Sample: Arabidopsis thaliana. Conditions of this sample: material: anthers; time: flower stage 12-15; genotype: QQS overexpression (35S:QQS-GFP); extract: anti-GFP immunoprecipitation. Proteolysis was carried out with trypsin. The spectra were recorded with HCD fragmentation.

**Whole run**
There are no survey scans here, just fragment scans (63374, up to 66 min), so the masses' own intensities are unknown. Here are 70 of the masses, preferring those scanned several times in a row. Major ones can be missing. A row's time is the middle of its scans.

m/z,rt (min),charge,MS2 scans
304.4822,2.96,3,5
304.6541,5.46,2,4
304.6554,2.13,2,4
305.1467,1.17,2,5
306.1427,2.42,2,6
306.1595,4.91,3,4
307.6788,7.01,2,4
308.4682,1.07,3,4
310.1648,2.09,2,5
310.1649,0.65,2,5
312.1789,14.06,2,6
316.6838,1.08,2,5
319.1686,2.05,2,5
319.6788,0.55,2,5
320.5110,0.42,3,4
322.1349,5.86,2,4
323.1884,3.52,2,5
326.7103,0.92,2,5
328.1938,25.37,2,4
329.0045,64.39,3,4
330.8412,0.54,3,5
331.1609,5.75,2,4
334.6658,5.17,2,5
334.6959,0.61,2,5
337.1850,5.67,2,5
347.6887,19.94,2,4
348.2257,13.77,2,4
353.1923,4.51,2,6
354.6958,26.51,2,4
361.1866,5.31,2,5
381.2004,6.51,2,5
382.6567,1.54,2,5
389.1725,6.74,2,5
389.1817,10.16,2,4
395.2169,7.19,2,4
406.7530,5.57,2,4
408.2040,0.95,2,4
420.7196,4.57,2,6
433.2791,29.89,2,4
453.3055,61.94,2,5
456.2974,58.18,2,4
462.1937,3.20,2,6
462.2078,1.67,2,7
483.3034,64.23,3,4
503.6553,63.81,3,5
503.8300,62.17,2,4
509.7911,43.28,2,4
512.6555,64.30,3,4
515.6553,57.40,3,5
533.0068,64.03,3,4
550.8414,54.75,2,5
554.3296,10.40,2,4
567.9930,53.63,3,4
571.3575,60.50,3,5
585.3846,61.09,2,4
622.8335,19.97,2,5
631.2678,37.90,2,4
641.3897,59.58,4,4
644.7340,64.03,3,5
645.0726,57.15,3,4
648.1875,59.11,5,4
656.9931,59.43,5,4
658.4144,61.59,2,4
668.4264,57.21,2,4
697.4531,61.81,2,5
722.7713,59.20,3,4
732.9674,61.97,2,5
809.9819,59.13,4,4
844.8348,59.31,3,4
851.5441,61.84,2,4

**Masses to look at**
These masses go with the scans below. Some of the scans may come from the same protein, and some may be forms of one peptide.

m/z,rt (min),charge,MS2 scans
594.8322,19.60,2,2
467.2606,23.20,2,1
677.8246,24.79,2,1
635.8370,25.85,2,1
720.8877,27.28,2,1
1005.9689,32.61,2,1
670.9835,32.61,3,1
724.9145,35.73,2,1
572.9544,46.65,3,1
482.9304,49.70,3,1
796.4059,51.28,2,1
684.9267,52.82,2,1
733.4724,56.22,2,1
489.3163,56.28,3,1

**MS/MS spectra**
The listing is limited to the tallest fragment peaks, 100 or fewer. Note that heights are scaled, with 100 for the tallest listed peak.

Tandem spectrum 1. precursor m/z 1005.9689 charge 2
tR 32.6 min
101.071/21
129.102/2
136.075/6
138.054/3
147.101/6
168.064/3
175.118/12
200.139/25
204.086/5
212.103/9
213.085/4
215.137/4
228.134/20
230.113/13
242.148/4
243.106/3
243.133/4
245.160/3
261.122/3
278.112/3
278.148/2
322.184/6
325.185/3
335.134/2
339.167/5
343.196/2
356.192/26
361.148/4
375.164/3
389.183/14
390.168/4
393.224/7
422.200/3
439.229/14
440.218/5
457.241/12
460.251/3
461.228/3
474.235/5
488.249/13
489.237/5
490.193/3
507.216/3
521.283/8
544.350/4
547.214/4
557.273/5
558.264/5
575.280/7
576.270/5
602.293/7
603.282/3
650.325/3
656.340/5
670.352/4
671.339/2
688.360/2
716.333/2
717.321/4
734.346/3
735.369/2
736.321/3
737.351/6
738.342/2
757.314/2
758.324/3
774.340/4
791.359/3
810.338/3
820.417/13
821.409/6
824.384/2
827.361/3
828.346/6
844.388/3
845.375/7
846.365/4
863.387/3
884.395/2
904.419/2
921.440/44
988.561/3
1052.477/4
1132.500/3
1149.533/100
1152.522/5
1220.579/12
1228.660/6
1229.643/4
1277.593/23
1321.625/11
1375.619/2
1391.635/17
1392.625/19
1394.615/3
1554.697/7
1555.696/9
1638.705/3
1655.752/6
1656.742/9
Putative peptide: NLQTYNGAPMPSSEQAFR
Conf.: 99%
Peak identities:
m/z 101.071: immonium Q
m/z 136.075: immonium Y
m/z 175.118: y1+
m/z 200.139: a2+
m/z 212.103: int(QT-H2O)
m/z 228.134: b2+
m/z 230.113: int(QT)
m/z 242.148: int(LQ)
m/z 243.106: int(NGA)
m/z 278.112: int(YN)
m/z 322.184: y2+
m/z 325.185: int(LQT-H2O)
m/z 335.134: int(YNG)
m/z 339.167: b3-NH3+
m/z 343.196: int(LQT)
m/z 356.192: b3+
m/z 393.224: y3+
m/z 439.229: b4-H2O+
m/z 440.218: b4-NH3+
m/z 457.241: b4+
m/z 507.216: int(QTYN)
m/z 521.283: y4+
m/z 602.293: b5-H2O+
m/z 603.282: b5-NH3+
m/z 650.325: y5+
m/z 716.333: b6-H2O+
m/z 717.321: b6-NH3+
m/z 734.346: b6+
m/z 737.351: y6+
m/z 774.340: b7-NH3+
m/z 791.359: b7+
m/z 824.384: y7+
m/z 844.388: b8-H2O+
m/z 845.375: b8-NH3+
m/z 904.419: y8-NH3+
m/z 921.440: y8+
m/z 1052.477: y9+
m/z 1132.500: y10-NH3+
m/z 1149.533: y10+
m/z 1220.579: y11+
m/z 1277.593: y12+
m/z 1391.635: y13+
m/z 1554.697: y14+
m/z 1555.696: y14+ isotope
m/z 1638.705: y15-NH3+
m/z 1655.752: y15+
m/z 1656.742: y15+ isotope

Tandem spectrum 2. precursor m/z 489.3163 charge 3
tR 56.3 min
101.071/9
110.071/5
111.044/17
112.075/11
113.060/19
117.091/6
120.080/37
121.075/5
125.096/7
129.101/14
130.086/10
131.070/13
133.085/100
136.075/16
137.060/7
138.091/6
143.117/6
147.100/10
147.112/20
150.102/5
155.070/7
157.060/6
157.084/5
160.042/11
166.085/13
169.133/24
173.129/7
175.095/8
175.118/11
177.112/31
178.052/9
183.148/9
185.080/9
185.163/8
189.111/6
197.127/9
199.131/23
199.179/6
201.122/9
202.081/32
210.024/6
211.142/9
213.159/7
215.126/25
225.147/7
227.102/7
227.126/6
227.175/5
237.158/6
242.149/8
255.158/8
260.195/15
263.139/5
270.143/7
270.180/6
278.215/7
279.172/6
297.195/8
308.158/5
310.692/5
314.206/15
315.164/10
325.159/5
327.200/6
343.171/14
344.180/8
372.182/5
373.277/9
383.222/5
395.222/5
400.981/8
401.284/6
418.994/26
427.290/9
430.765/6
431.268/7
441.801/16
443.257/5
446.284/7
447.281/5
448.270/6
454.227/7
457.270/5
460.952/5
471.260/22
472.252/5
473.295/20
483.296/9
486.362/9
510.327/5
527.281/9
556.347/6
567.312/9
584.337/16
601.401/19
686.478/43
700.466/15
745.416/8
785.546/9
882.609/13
Putative peptide: SNIVGLPVSLLLLK
Conf.: 99%
Peak identities:
m/z 129.101: y1-H2O+
m/z 130.086: y1-NH3+
m/z 147.112: y1+
m/z 202.081: b2+
m/z 260.195: y2+
m/z 270.180: int(IVG)
m/z 314.206: int(SLL)
m/z 315.164: b3+
m/z 327.200: int(NIV)
m/z 373.277: y3+
m/z 427.290: int(SLLL)
m/z 441.801: y8++
m/z 443.257: a5+
m/z 454.227: b5-NH3+
m/z 471.260: b5+
m/z 486.362: y4+
m/z 510.327: int(PVSLL)
m/z 567.312: b6-NH3+
m/z 584.337: b6+
m/z 686.478: y6+
m/z 785.546: y7+

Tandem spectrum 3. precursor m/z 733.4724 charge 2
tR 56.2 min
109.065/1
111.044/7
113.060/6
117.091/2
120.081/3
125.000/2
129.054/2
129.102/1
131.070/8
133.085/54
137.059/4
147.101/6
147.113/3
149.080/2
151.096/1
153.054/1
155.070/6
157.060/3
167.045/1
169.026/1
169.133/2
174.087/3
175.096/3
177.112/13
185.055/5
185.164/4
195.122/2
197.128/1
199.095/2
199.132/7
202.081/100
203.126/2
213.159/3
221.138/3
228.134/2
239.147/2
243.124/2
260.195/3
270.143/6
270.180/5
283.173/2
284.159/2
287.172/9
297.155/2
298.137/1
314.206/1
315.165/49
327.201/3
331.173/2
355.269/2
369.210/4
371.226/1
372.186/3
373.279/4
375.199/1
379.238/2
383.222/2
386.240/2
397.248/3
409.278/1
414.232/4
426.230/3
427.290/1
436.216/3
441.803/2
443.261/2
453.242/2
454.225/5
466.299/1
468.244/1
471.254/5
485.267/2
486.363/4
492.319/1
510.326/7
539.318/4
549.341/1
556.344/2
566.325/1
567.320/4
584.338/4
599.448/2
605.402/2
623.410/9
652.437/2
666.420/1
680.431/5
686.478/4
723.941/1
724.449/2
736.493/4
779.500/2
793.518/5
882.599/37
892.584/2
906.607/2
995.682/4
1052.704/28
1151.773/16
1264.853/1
Same neutral mass as scan 2, in a different charge state and at about the same time. Recurring here: that scan's b5+, b6+, y1+, y2+, y3+, y4+, y6+ and y8++.
Putative peptide: SNIVGLPVSLLLLK
Conf.: 99%
Peak identities:
m/z 129.102: y1-H2O+
m/z 147.113: y1+
m/z 169.133: int(PV-CO)
m/z 174.087: a2+
m/z 185.055: b2-NH3+
m/z 185.164: int(IV-CO)
m/z 197.128: int(PV)
m/z 202.081: b2+
m/z 213.159: int(IV)
m/z 228.134: int(NI)
m/z 260.195: y2+
m/z 270.180: int(IVG)
m/z 284.159: int(PVS)
m/z 287.172: a3+
m/z 297.155: b3-H2O+
m/z 298.137: b3-NH3+
m/z 314.206: int(SLL)
m/z 315.165: b3+
m/z 327.201: int(NIV)
m/z 355.269: y3-H2O+
m/z 373.279: y3+
m/z 386.240: a4+
m/z 414.232: b4+
m/z 427.290: int(SLLL)
m/z 441.803: y8++
m/z 443.261: a5+
m/z 453.242: b5-H2O+
m/z 454.225: b5-NH3+
m/z 471.254: b5+
m/z 486.363: y4+
m/z 510.326: int(PVSLL)
m/z 556.344: a6+
m/z 566.325: b6-H2O+
m/z 584.338: b6+
m/z 599.448: y5+
m/z 623.410: int(PVSLLL)
m/z 686.478: y6+
m/z 882.599: y8+
m/z 995.682: y9+
m/z 1052.704: y10+
m/z 1151.773: y11+
m/z 1264.853: y12+

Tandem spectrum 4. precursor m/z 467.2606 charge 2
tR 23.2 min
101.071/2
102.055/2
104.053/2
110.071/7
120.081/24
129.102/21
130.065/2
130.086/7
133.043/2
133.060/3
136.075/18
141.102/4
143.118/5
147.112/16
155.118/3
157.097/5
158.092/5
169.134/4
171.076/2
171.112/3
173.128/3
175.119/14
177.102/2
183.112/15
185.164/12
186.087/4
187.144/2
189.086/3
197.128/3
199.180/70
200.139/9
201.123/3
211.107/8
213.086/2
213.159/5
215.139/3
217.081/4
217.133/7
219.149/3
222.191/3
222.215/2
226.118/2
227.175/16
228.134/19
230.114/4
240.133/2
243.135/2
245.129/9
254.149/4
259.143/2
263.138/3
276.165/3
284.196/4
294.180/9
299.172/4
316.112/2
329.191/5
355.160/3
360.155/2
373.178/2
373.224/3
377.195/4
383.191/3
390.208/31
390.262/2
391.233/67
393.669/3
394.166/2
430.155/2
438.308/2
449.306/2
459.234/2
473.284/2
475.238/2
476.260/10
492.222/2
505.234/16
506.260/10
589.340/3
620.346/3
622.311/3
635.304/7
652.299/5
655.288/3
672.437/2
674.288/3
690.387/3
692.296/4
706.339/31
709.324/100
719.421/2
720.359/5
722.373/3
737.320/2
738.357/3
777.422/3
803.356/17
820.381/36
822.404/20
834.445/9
Putative peptide: VGSTIFGPR
Conf.: 90%
Peak identities:
m/z 120.081: immonium F
m/z 129.102: a2+
m/z 157.097: b2+
m/z 158.092: y1-NH3+
m/z 175.119: y1+
m/z 226.118: b3-H2O+
m/z 329.191: y3+
m/z 459.234: y4-NH3+
m/z 476.260: y4+
m/z 589.340: y5+
m/z 690.387: y6+
m/z 777.422: y7+
m/z 834.445: y8+
Probable co-eluting peptide: INAEDPFK (2+, m/z 467.24): y1+ 147.112, b2+ 228.134, y2+ 294.180, b3+ 299.172, y3+ 391.233, y4+ 506.260, y5+ 635.304, y6+ 706.339, y7+ 820.381

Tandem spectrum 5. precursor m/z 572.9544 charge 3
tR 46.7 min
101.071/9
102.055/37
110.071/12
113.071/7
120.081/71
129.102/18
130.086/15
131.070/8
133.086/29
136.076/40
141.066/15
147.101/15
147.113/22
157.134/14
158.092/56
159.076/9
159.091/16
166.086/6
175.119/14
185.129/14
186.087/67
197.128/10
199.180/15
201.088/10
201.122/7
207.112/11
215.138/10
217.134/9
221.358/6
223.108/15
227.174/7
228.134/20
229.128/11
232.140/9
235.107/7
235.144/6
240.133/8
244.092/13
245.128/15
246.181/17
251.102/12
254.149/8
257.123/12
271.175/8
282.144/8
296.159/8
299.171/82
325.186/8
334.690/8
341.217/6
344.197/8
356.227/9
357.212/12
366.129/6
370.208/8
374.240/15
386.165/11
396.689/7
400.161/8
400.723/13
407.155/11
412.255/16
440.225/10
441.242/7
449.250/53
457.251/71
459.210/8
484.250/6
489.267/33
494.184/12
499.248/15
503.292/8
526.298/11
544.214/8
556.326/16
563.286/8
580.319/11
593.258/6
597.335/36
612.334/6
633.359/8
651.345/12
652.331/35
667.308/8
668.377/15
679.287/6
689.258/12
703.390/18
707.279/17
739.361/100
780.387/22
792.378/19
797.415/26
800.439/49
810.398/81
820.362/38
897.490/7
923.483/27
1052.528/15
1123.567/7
Putative peptide: DFHGSYLPPFVPGQR
Conf.: 99%
Peak identities:
m/z 101.071: immonium Q
m/z 110.071: immonium H
m/z 120.081: immonium F
m/z 136.076: immonium Y
m/z 158.092: y1-NH3+
m/z 175.119: y1+
m/z 229.128: y4++
m/z 235.107: a2+
m/z 254.149: int(VPG)
m/z 344.197: int(PFV)
m/z 400.161: b3+
m/z 400.723: y7++
m/z 440.225: y4-NH3+
m/z 449.250: y8++
m/z 457.251: y4+
m/z 459.210: b8++
m/z 544.214: b5+
m/z 556.326: y5+
m/z 679.287: a6+
m/z 703.390: y6+
m/z 707.279: b6+
m/z 800.439: y7+
m/z 820.362: b7+
m/z 897.490: y8+

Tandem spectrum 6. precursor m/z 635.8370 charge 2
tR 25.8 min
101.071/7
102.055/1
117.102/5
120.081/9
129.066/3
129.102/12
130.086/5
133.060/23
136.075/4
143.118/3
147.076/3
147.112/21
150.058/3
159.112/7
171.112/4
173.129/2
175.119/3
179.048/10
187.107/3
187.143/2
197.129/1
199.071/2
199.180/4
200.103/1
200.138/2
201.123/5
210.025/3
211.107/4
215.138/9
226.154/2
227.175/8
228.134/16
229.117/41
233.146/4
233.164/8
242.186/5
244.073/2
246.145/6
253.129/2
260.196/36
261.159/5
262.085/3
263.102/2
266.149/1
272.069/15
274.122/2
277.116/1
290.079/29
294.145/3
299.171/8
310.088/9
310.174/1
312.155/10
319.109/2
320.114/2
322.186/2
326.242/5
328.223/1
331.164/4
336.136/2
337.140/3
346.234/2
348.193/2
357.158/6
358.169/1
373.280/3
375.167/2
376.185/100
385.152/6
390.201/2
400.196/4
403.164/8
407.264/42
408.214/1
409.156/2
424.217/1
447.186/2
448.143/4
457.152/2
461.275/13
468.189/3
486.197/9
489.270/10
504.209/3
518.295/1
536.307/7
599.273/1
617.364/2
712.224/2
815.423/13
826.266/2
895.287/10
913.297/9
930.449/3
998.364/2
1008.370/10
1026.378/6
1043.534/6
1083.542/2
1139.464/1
Putative peptide: VQLDPTVDEVR
Conf.: 90%
Peak identities:
m/z 101.071: immonium Q
m/z 102.055: immonium E
m/z 175.119: y1+
m/z 200.138: a2+
m/z 211.107: b2-NH3+
m/z 228.134: b2+
m/z 408.214: y7++
m/z 815.423: y7+
m/z 930.449: y8+
m/z 1043.534: y9+

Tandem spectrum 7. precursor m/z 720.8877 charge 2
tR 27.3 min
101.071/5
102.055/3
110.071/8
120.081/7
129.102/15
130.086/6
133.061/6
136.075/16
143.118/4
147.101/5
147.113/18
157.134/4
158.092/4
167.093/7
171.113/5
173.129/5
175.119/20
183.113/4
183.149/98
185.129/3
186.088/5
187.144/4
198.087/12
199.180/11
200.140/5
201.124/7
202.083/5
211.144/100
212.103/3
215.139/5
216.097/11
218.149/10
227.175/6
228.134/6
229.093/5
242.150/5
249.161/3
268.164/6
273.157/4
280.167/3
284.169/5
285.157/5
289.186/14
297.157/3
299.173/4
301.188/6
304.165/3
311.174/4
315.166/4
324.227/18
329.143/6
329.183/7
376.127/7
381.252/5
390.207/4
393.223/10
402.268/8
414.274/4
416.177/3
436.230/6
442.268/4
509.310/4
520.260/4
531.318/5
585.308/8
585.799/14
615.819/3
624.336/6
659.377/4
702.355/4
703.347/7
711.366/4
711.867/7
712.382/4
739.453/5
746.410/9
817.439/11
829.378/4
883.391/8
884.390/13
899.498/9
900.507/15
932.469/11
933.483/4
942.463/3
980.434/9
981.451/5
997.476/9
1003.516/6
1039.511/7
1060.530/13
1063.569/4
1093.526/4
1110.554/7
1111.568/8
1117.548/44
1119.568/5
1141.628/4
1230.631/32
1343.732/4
Putative peptide: PLLGGADASQEIAAK
Conf.: 99%
Peak identities:
m/z 101.071: immonium Q
m/z 102.055: immonium E
m/z 129.102: y1-H2O+
m/z 130.086: y1-NH3+
m/z 143.118: int(LG-CO)
m/z 147.113: y1+
m/z 157.134: int(IA-CO)
m/z 171.113: int(LG)
m/z 183.149: a2+
m/z 185.129: int(IA)
m/z 186.088: int(GGA)
m/z 198.087: int(SQ-H2O)
m/z 199.180: int(LL-CO)
m/z 200.140: y2-H2O+
m/z 201.124: y2-NH3+
m/z 211.144: b2+
m/z 216.097: int(SQ)
m/z 218.149: y2+
m/z 227.175: int(LL)
m/z 228.134: int(LGG)
m/z 289.186: y3+
m/z 299.173: int(LGGA)
m/z 324.227: b3+
m/z 381.252: b4+
m/z 402.268: y4+
m/z 416.177: int(ASQE)
m/z 509.310: b6+
m/z 531.318: y5+
m/z 615.819: y13++
m/z 624.336: b7+
m/z 659.377: y6+
m/z 712.382: p-NH3++
m/z 746.410: y7+
m/z 817.439: y8+
m/z 932.469: y9+
m/z 1003.516: y10+
m/z 1039.511: b11+
m/z 1060.530: y11+
m/z 1117.548: y12+
m/z 1230.631: y13+
m/z 1343.732: y14+

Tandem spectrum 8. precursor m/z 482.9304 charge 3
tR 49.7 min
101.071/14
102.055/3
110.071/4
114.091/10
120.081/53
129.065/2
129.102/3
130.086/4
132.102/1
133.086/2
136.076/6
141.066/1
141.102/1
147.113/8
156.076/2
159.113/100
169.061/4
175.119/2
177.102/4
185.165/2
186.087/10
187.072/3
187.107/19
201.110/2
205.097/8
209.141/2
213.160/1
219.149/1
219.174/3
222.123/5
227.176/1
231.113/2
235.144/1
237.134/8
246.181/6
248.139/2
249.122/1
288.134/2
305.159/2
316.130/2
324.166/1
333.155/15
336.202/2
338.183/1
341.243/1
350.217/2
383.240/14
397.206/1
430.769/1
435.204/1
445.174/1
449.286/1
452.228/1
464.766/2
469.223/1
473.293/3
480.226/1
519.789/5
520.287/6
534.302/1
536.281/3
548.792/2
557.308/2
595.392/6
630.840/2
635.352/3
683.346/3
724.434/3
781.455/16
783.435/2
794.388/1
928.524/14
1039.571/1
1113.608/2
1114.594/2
Putative peptide: SVFGQFGELVHVK
Conf.: 99%
Peak identities:
m/z 101.071: immonium Q
m/z 102.055: immonium E
m/z 110.071: immonium H
m/z 120.081: immonium F
m/z 129.102: y1-H2O+
m/z 130.086: y1-NH3+
m/z 147.113: y1+
m/z 159.113: a2+
m/z 169.061: int(GE-H2O)
m/z 177.102: int(FG-CO)
m/z 185.165: int(LV-CO)
m/z 186.087: int(GQ)
m/z 187.072: int(GE)
m/z 187.107: b2+
m/z 205.097: int(FG)
m/z 209.141: int(VH-CO)
m/z 213.160: int(LV)
m/z 237.134: int(VH)
m/z 246.181: y2+
m/z 333.155: int(FGQ)
m/z 336.202: int(VHV)
m/z 350.217: int(LVH)
m/z 383.240: y3+
m/z 449.286: int(LVHV)
m/z 464.766: y8++
m/z 480.226: int(FGQF)
m/z 519.789: y9-H2O++
m/z 520.287: y9-NH3++
m/z 548.792: y10-NH3++
m/z 557.308: y10++
m/z 595.392: y5+
m/z 630.840: y11++
m/z 724.434: y6+
m/z 781.455: y7+
m/z 928.524: y8+
m/z 1113.608: y10+

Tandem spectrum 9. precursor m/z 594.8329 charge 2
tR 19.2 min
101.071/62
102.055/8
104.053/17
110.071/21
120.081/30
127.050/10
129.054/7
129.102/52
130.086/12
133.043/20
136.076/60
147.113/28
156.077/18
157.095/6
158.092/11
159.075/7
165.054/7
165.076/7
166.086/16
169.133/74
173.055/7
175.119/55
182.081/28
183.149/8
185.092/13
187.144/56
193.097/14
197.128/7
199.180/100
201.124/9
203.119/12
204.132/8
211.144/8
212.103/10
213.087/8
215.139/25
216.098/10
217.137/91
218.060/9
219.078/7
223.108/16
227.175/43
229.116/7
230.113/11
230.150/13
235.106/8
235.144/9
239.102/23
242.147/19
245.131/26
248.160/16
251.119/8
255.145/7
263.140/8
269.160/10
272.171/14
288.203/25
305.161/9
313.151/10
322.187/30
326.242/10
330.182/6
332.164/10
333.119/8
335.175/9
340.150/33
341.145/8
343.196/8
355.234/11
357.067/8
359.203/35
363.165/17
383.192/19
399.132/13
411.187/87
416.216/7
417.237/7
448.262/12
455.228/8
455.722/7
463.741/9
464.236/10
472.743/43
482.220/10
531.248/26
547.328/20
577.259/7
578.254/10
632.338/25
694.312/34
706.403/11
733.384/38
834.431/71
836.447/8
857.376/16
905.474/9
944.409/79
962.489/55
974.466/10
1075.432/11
Putative peptide: LLQTTTNELR
Conf.: 99%
Peak identities:
m/z 101.071: immonium Q
m/z 102.055: immonium E
m/z 158.092: y1-NH3+
m/z 175.119: y1+
m/z 199.180: a2+
m/z 227.175: b2+
m/z 288.203: y2+
m/z 343.196: int(LQT)
m/z 355.234: b3+
m/z 472.743: y8-H2O++
m/z 632.338: y5+
m/z 733.384: y6+
m/z 834.431: y7+
m/z 962.489: y8+

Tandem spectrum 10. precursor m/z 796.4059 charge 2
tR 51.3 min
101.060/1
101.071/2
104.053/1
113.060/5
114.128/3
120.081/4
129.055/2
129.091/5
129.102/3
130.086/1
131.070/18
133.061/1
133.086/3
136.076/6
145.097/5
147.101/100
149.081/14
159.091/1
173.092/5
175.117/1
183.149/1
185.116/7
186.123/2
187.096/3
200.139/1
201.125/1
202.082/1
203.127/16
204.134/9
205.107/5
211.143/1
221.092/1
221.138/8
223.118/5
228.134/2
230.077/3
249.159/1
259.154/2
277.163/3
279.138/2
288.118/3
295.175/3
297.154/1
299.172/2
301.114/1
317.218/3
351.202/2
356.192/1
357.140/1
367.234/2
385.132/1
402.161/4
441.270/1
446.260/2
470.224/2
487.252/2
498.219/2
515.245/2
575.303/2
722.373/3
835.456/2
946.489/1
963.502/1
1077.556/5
Putative peptide: TADNINQLFEEIGK
Conf.: 99%
Peak identities:
m/z 101.071: immonium Q
m/z 120.081: immonium F
m/z 129.102: y1-H2O+
m/z 130.086: y1-NH3+
m/z 145.097: a2+
m/z 173.092: b2+
m/z 186.123: y2-H2O+
m/z 204.134: y2+
m/z 288.118: b3+
m/z 317.218: y3+
m/z 385.132: b4-NH3+
m/z 402.161: b4+
m/z 446.260: y4+
m/z 487.252: a5+
m/z 498.219: b5-NH3+
m/z 515.245: b5+
m/z 575.303: y5+
m/z 722.373: y6+
m/z 835.456: y7+
m/z 946.489: y8-NH3+
m/z 1077.556: y9+

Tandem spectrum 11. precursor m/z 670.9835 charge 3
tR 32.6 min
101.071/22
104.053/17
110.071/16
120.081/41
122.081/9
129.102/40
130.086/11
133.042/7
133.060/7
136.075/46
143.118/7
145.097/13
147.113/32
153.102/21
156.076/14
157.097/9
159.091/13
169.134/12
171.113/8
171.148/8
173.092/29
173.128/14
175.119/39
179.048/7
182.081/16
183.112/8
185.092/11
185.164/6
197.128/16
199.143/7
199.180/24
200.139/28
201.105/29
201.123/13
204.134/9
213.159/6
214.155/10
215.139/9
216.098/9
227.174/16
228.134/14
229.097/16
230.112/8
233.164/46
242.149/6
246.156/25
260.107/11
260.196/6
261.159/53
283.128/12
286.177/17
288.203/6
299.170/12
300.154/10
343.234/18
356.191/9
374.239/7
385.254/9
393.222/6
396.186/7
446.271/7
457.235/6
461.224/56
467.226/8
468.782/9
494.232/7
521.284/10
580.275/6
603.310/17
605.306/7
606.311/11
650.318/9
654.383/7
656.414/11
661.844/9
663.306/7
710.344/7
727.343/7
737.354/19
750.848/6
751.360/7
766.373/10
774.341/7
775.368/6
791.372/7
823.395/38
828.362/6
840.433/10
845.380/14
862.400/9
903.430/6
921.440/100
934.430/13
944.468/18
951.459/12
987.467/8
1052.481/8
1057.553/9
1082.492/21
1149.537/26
The same neutral mass as scan 1, at another charge and at about the same time. Shared peaks include that scan's y1+, y3+, y4+, y5+, y6+, y8+, y9+ and y10+.
Putative peptide: NLQTYNGAPMPSSEQAFR
Conf.: 98%
Peak identities:
m/z 101.071: immonium Q
m/z 104.053: immonium M
m/z 120.081: immonium F
m/z 136.075: immonium Y
m/z 175.119: y1+
m/z 200.139: a2+
m/z 228.134: b2+
m/z 356.191: b3+
m/z 393.222: y3+
m/z 457.235: b4+
m/z 461.224: y8++
m/z 521.284: y4+
m/z 650.318: y5+
m/z 737.354: y6+
m/z 774.341: b7-NH3+
m/z 791.372: b7+
m/z 828.362: y15++
m/z 845.380: b8-NH3+
m/z 862.400: b8+
m/z 903.430: y8-H2O+
m/z 921.440: y8+
m/z 1052.481: y9+
m/z 1149.537: y10+

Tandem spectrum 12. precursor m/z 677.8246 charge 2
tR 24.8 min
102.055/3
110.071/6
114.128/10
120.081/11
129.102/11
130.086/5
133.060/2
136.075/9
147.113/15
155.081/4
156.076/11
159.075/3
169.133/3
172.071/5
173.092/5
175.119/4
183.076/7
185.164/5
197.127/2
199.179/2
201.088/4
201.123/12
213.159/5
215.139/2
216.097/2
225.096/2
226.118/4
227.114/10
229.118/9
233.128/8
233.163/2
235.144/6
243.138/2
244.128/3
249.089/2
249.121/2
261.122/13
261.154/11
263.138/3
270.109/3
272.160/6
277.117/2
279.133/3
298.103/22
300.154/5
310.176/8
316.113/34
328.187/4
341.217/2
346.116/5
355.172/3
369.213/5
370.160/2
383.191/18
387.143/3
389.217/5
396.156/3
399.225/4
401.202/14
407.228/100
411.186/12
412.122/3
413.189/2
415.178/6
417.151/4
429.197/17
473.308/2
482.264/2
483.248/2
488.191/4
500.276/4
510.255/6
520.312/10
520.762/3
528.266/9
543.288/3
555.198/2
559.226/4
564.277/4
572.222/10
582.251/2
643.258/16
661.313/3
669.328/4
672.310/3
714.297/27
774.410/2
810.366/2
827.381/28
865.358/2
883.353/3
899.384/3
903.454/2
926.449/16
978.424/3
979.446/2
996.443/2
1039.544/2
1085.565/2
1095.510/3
Putative peptide: EADIVIAAC[Carbamidomethyl]GQAH
Conf.: 99%
Peak identities:
m/z 102.055: a1+
m/z 110.071: immonium H
m/z 156.076: y1+
m/z 173.092: a2+
m/z 183.076: b2-H2O+
m/z 201.088: b2+
m/z 227.114: y2+
m/z 298.103: b3-H2O+
m/z 300.154: int(ADI)
m/z 316.113: b3+
m/z 328.187: int(DIV)
m/z 346.116: int(C[Carbamidomethyl]GQ)
m/z 355.172: y3+
m/z 399.225: int(ADIV)
m/z 401.202: a4+
m/z 411.186: b4-H2O+
m/z 417.151: int(AC[Carbamidomethyl]GQ)
m/z 429.197: b4+
m/z 510.255: b5-H2O+
m/z 528.266: b5+
m/z 555.198: y5-NH3+
m/z 572.222: y5+
m/z 643.258: y6+
m/z 714.297: y7+
m/z 827.381: y8+
m/z 926.449: y9+

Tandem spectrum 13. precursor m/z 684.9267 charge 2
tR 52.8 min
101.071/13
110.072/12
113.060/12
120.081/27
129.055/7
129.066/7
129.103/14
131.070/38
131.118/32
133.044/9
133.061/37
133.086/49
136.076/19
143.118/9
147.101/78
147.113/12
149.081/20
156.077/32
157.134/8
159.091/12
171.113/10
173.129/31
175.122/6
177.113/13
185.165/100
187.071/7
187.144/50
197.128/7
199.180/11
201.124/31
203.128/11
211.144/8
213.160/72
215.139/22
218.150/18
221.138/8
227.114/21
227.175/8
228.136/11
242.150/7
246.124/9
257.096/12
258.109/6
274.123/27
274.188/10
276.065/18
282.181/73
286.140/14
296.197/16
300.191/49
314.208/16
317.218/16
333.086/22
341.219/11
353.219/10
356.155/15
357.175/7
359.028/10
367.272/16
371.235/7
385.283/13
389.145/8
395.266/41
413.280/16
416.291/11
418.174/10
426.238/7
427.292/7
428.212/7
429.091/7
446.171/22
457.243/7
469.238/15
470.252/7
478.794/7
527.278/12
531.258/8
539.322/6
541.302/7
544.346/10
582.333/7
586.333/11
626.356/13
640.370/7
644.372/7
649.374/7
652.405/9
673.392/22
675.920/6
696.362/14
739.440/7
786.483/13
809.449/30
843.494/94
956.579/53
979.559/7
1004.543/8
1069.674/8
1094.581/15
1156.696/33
Putative peptide: VLSIIGIEQVVAK
Conf.: 99%
Peak identities:
m/z 101.071: immonium Q
m/z 129.103: y1-H2O+
m/z 147.113: y1+
m/z 185.165: a2+
m/z 201.124: y2-NH3+
m/z 213.160: b2+
m/z 218.150: y2+
m/z 282.181: b3-H2O+
m/z 296.197: int(LSI-H2O)
m/z 300.191: b3+
m/z 314.208: int(LSI)
m/z 317.218: y3+
m/z 357.175: int(EQV)
m/z 385.283: a4+
m/z 395.266: b4-H2O+
m/z 413.280: b4+
m/z 416.291: y4+
m/z 427.292: int(LSII)
m/z 428.212: int(GIEQ)
m/z 478.794: y9++
m/z 544.346: y5+
m/z 673.392: y6+
m/z 675.920: p-H2O++
m/z 786.483: y7+
m/z 843.494: y8+
m/z 956.579: y9+
m/z 1069.674: y10+
m/z 1156.696: y11+

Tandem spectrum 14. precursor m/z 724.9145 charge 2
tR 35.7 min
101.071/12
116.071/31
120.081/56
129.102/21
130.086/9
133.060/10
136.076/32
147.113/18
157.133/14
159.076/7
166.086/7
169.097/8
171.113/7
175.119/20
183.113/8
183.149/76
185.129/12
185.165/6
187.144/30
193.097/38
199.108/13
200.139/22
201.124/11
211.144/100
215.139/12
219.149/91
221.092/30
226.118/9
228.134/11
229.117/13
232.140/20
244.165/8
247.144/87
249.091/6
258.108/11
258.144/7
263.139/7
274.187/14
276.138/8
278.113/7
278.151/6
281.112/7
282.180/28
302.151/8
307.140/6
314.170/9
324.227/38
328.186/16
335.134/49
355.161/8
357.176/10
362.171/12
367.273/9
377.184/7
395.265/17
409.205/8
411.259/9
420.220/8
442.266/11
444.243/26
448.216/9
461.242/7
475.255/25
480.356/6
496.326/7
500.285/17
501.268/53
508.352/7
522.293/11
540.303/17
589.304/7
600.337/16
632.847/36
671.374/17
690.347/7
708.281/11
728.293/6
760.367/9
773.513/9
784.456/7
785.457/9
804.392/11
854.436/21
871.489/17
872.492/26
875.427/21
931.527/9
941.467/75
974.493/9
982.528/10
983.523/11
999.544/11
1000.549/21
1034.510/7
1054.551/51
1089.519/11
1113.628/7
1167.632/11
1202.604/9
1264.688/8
Putative peptide: LAPLLSEPQPEVR
Conf.: 90%
Peak identities:
m/z 101.071: immonium Q
m/z 157.133: a2+
m/z 175.119: y1+
m/z 185.129: b2+
m/z 274.187: y2+
m/z 282.180: b3+
m/z 367.273: a4+
m/z 395.265: b4+
m/z 480.356: a5+
m/z 500.285: y4+
m/z 508.352: b5+
m/z 632.847: y11++
m/z 854.436: y7+
m/z 931.527: b9-H2O+
m/z 941.467: y8+
m/z 1054.551: y9+
m/z 1167.632: y10+
m/z 1264.688: y11+
Probable co-eluting peptide: FVIDVANTM[Oxidation]KPTP (2+, m/z 724.88): y1+ 116.071, b2+ 247.144, y3+ 314.170, y4+ 442.266, b4+ 475.255, y5+ 589.304, y6+ 690.347, y7+ 804.392, y8+ 875.427, y9+ 974.493, y10+ 1089.519, y11+ 1202.604

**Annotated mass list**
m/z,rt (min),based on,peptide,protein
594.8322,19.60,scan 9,LLQTTTNELR,RAPTOR1
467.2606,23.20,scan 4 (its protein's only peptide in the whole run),VGSTIFGPR,F10M23.200 (rests on one peptide)
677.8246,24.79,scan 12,EADIVIAAC[Carbamidomethyl]GQAH,FOLD2
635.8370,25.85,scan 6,VQLDPTVDEVR,RAPTOR1
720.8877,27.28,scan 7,PLLGGADASQEIAAK,RAPTOR1
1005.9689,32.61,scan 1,NLQTYNGAPMPSSEQAFR,RBP45C
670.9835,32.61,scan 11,NLQTYNGAPMPSSEQAFR,RBP45C
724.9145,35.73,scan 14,LAPLLSEPQPEVR,RAPTOR1
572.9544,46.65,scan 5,DFHGSYLPPFVPGQR,hypothetical protein (A0A7G2E6P1)
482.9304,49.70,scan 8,SVFGQFGELVHVK,RBP45C
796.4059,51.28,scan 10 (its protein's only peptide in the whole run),TADNINQLFEEIGK,RABF1 (rests on one peptide)
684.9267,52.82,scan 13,VLSIIGIEQVVAK,RAPTOR1
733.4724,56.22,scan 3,SNIVGLPVSLLLLK,FOLD2
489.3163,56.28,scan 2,SNIVGLPVSLLLLK,FOLD2

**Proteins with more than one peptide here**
- Scans 1, 8 and 11: 2 peptides of Polyadenylate-binding protein RBP45C (RBP45C, Q93W34). These scans cover residues 137-154 and 296-308 of its 415 residues.
- Scans 2, 3 and 12: 2 peptides of Bifunctional protein FolD 2 (FOLD2, Q9LHH7). These scans cover residues 176-189 and 210-222 of its 299 residues.
- Scans 6, 7, 9, 13 and 14: 5 peptides of Regulatory-associated protein of TOR 1 (RAPTOR1, Q93YQ1). These scans cover residues 170-180, 511-520, 643-655, 858-870 and 977-991 of its 1344 residues.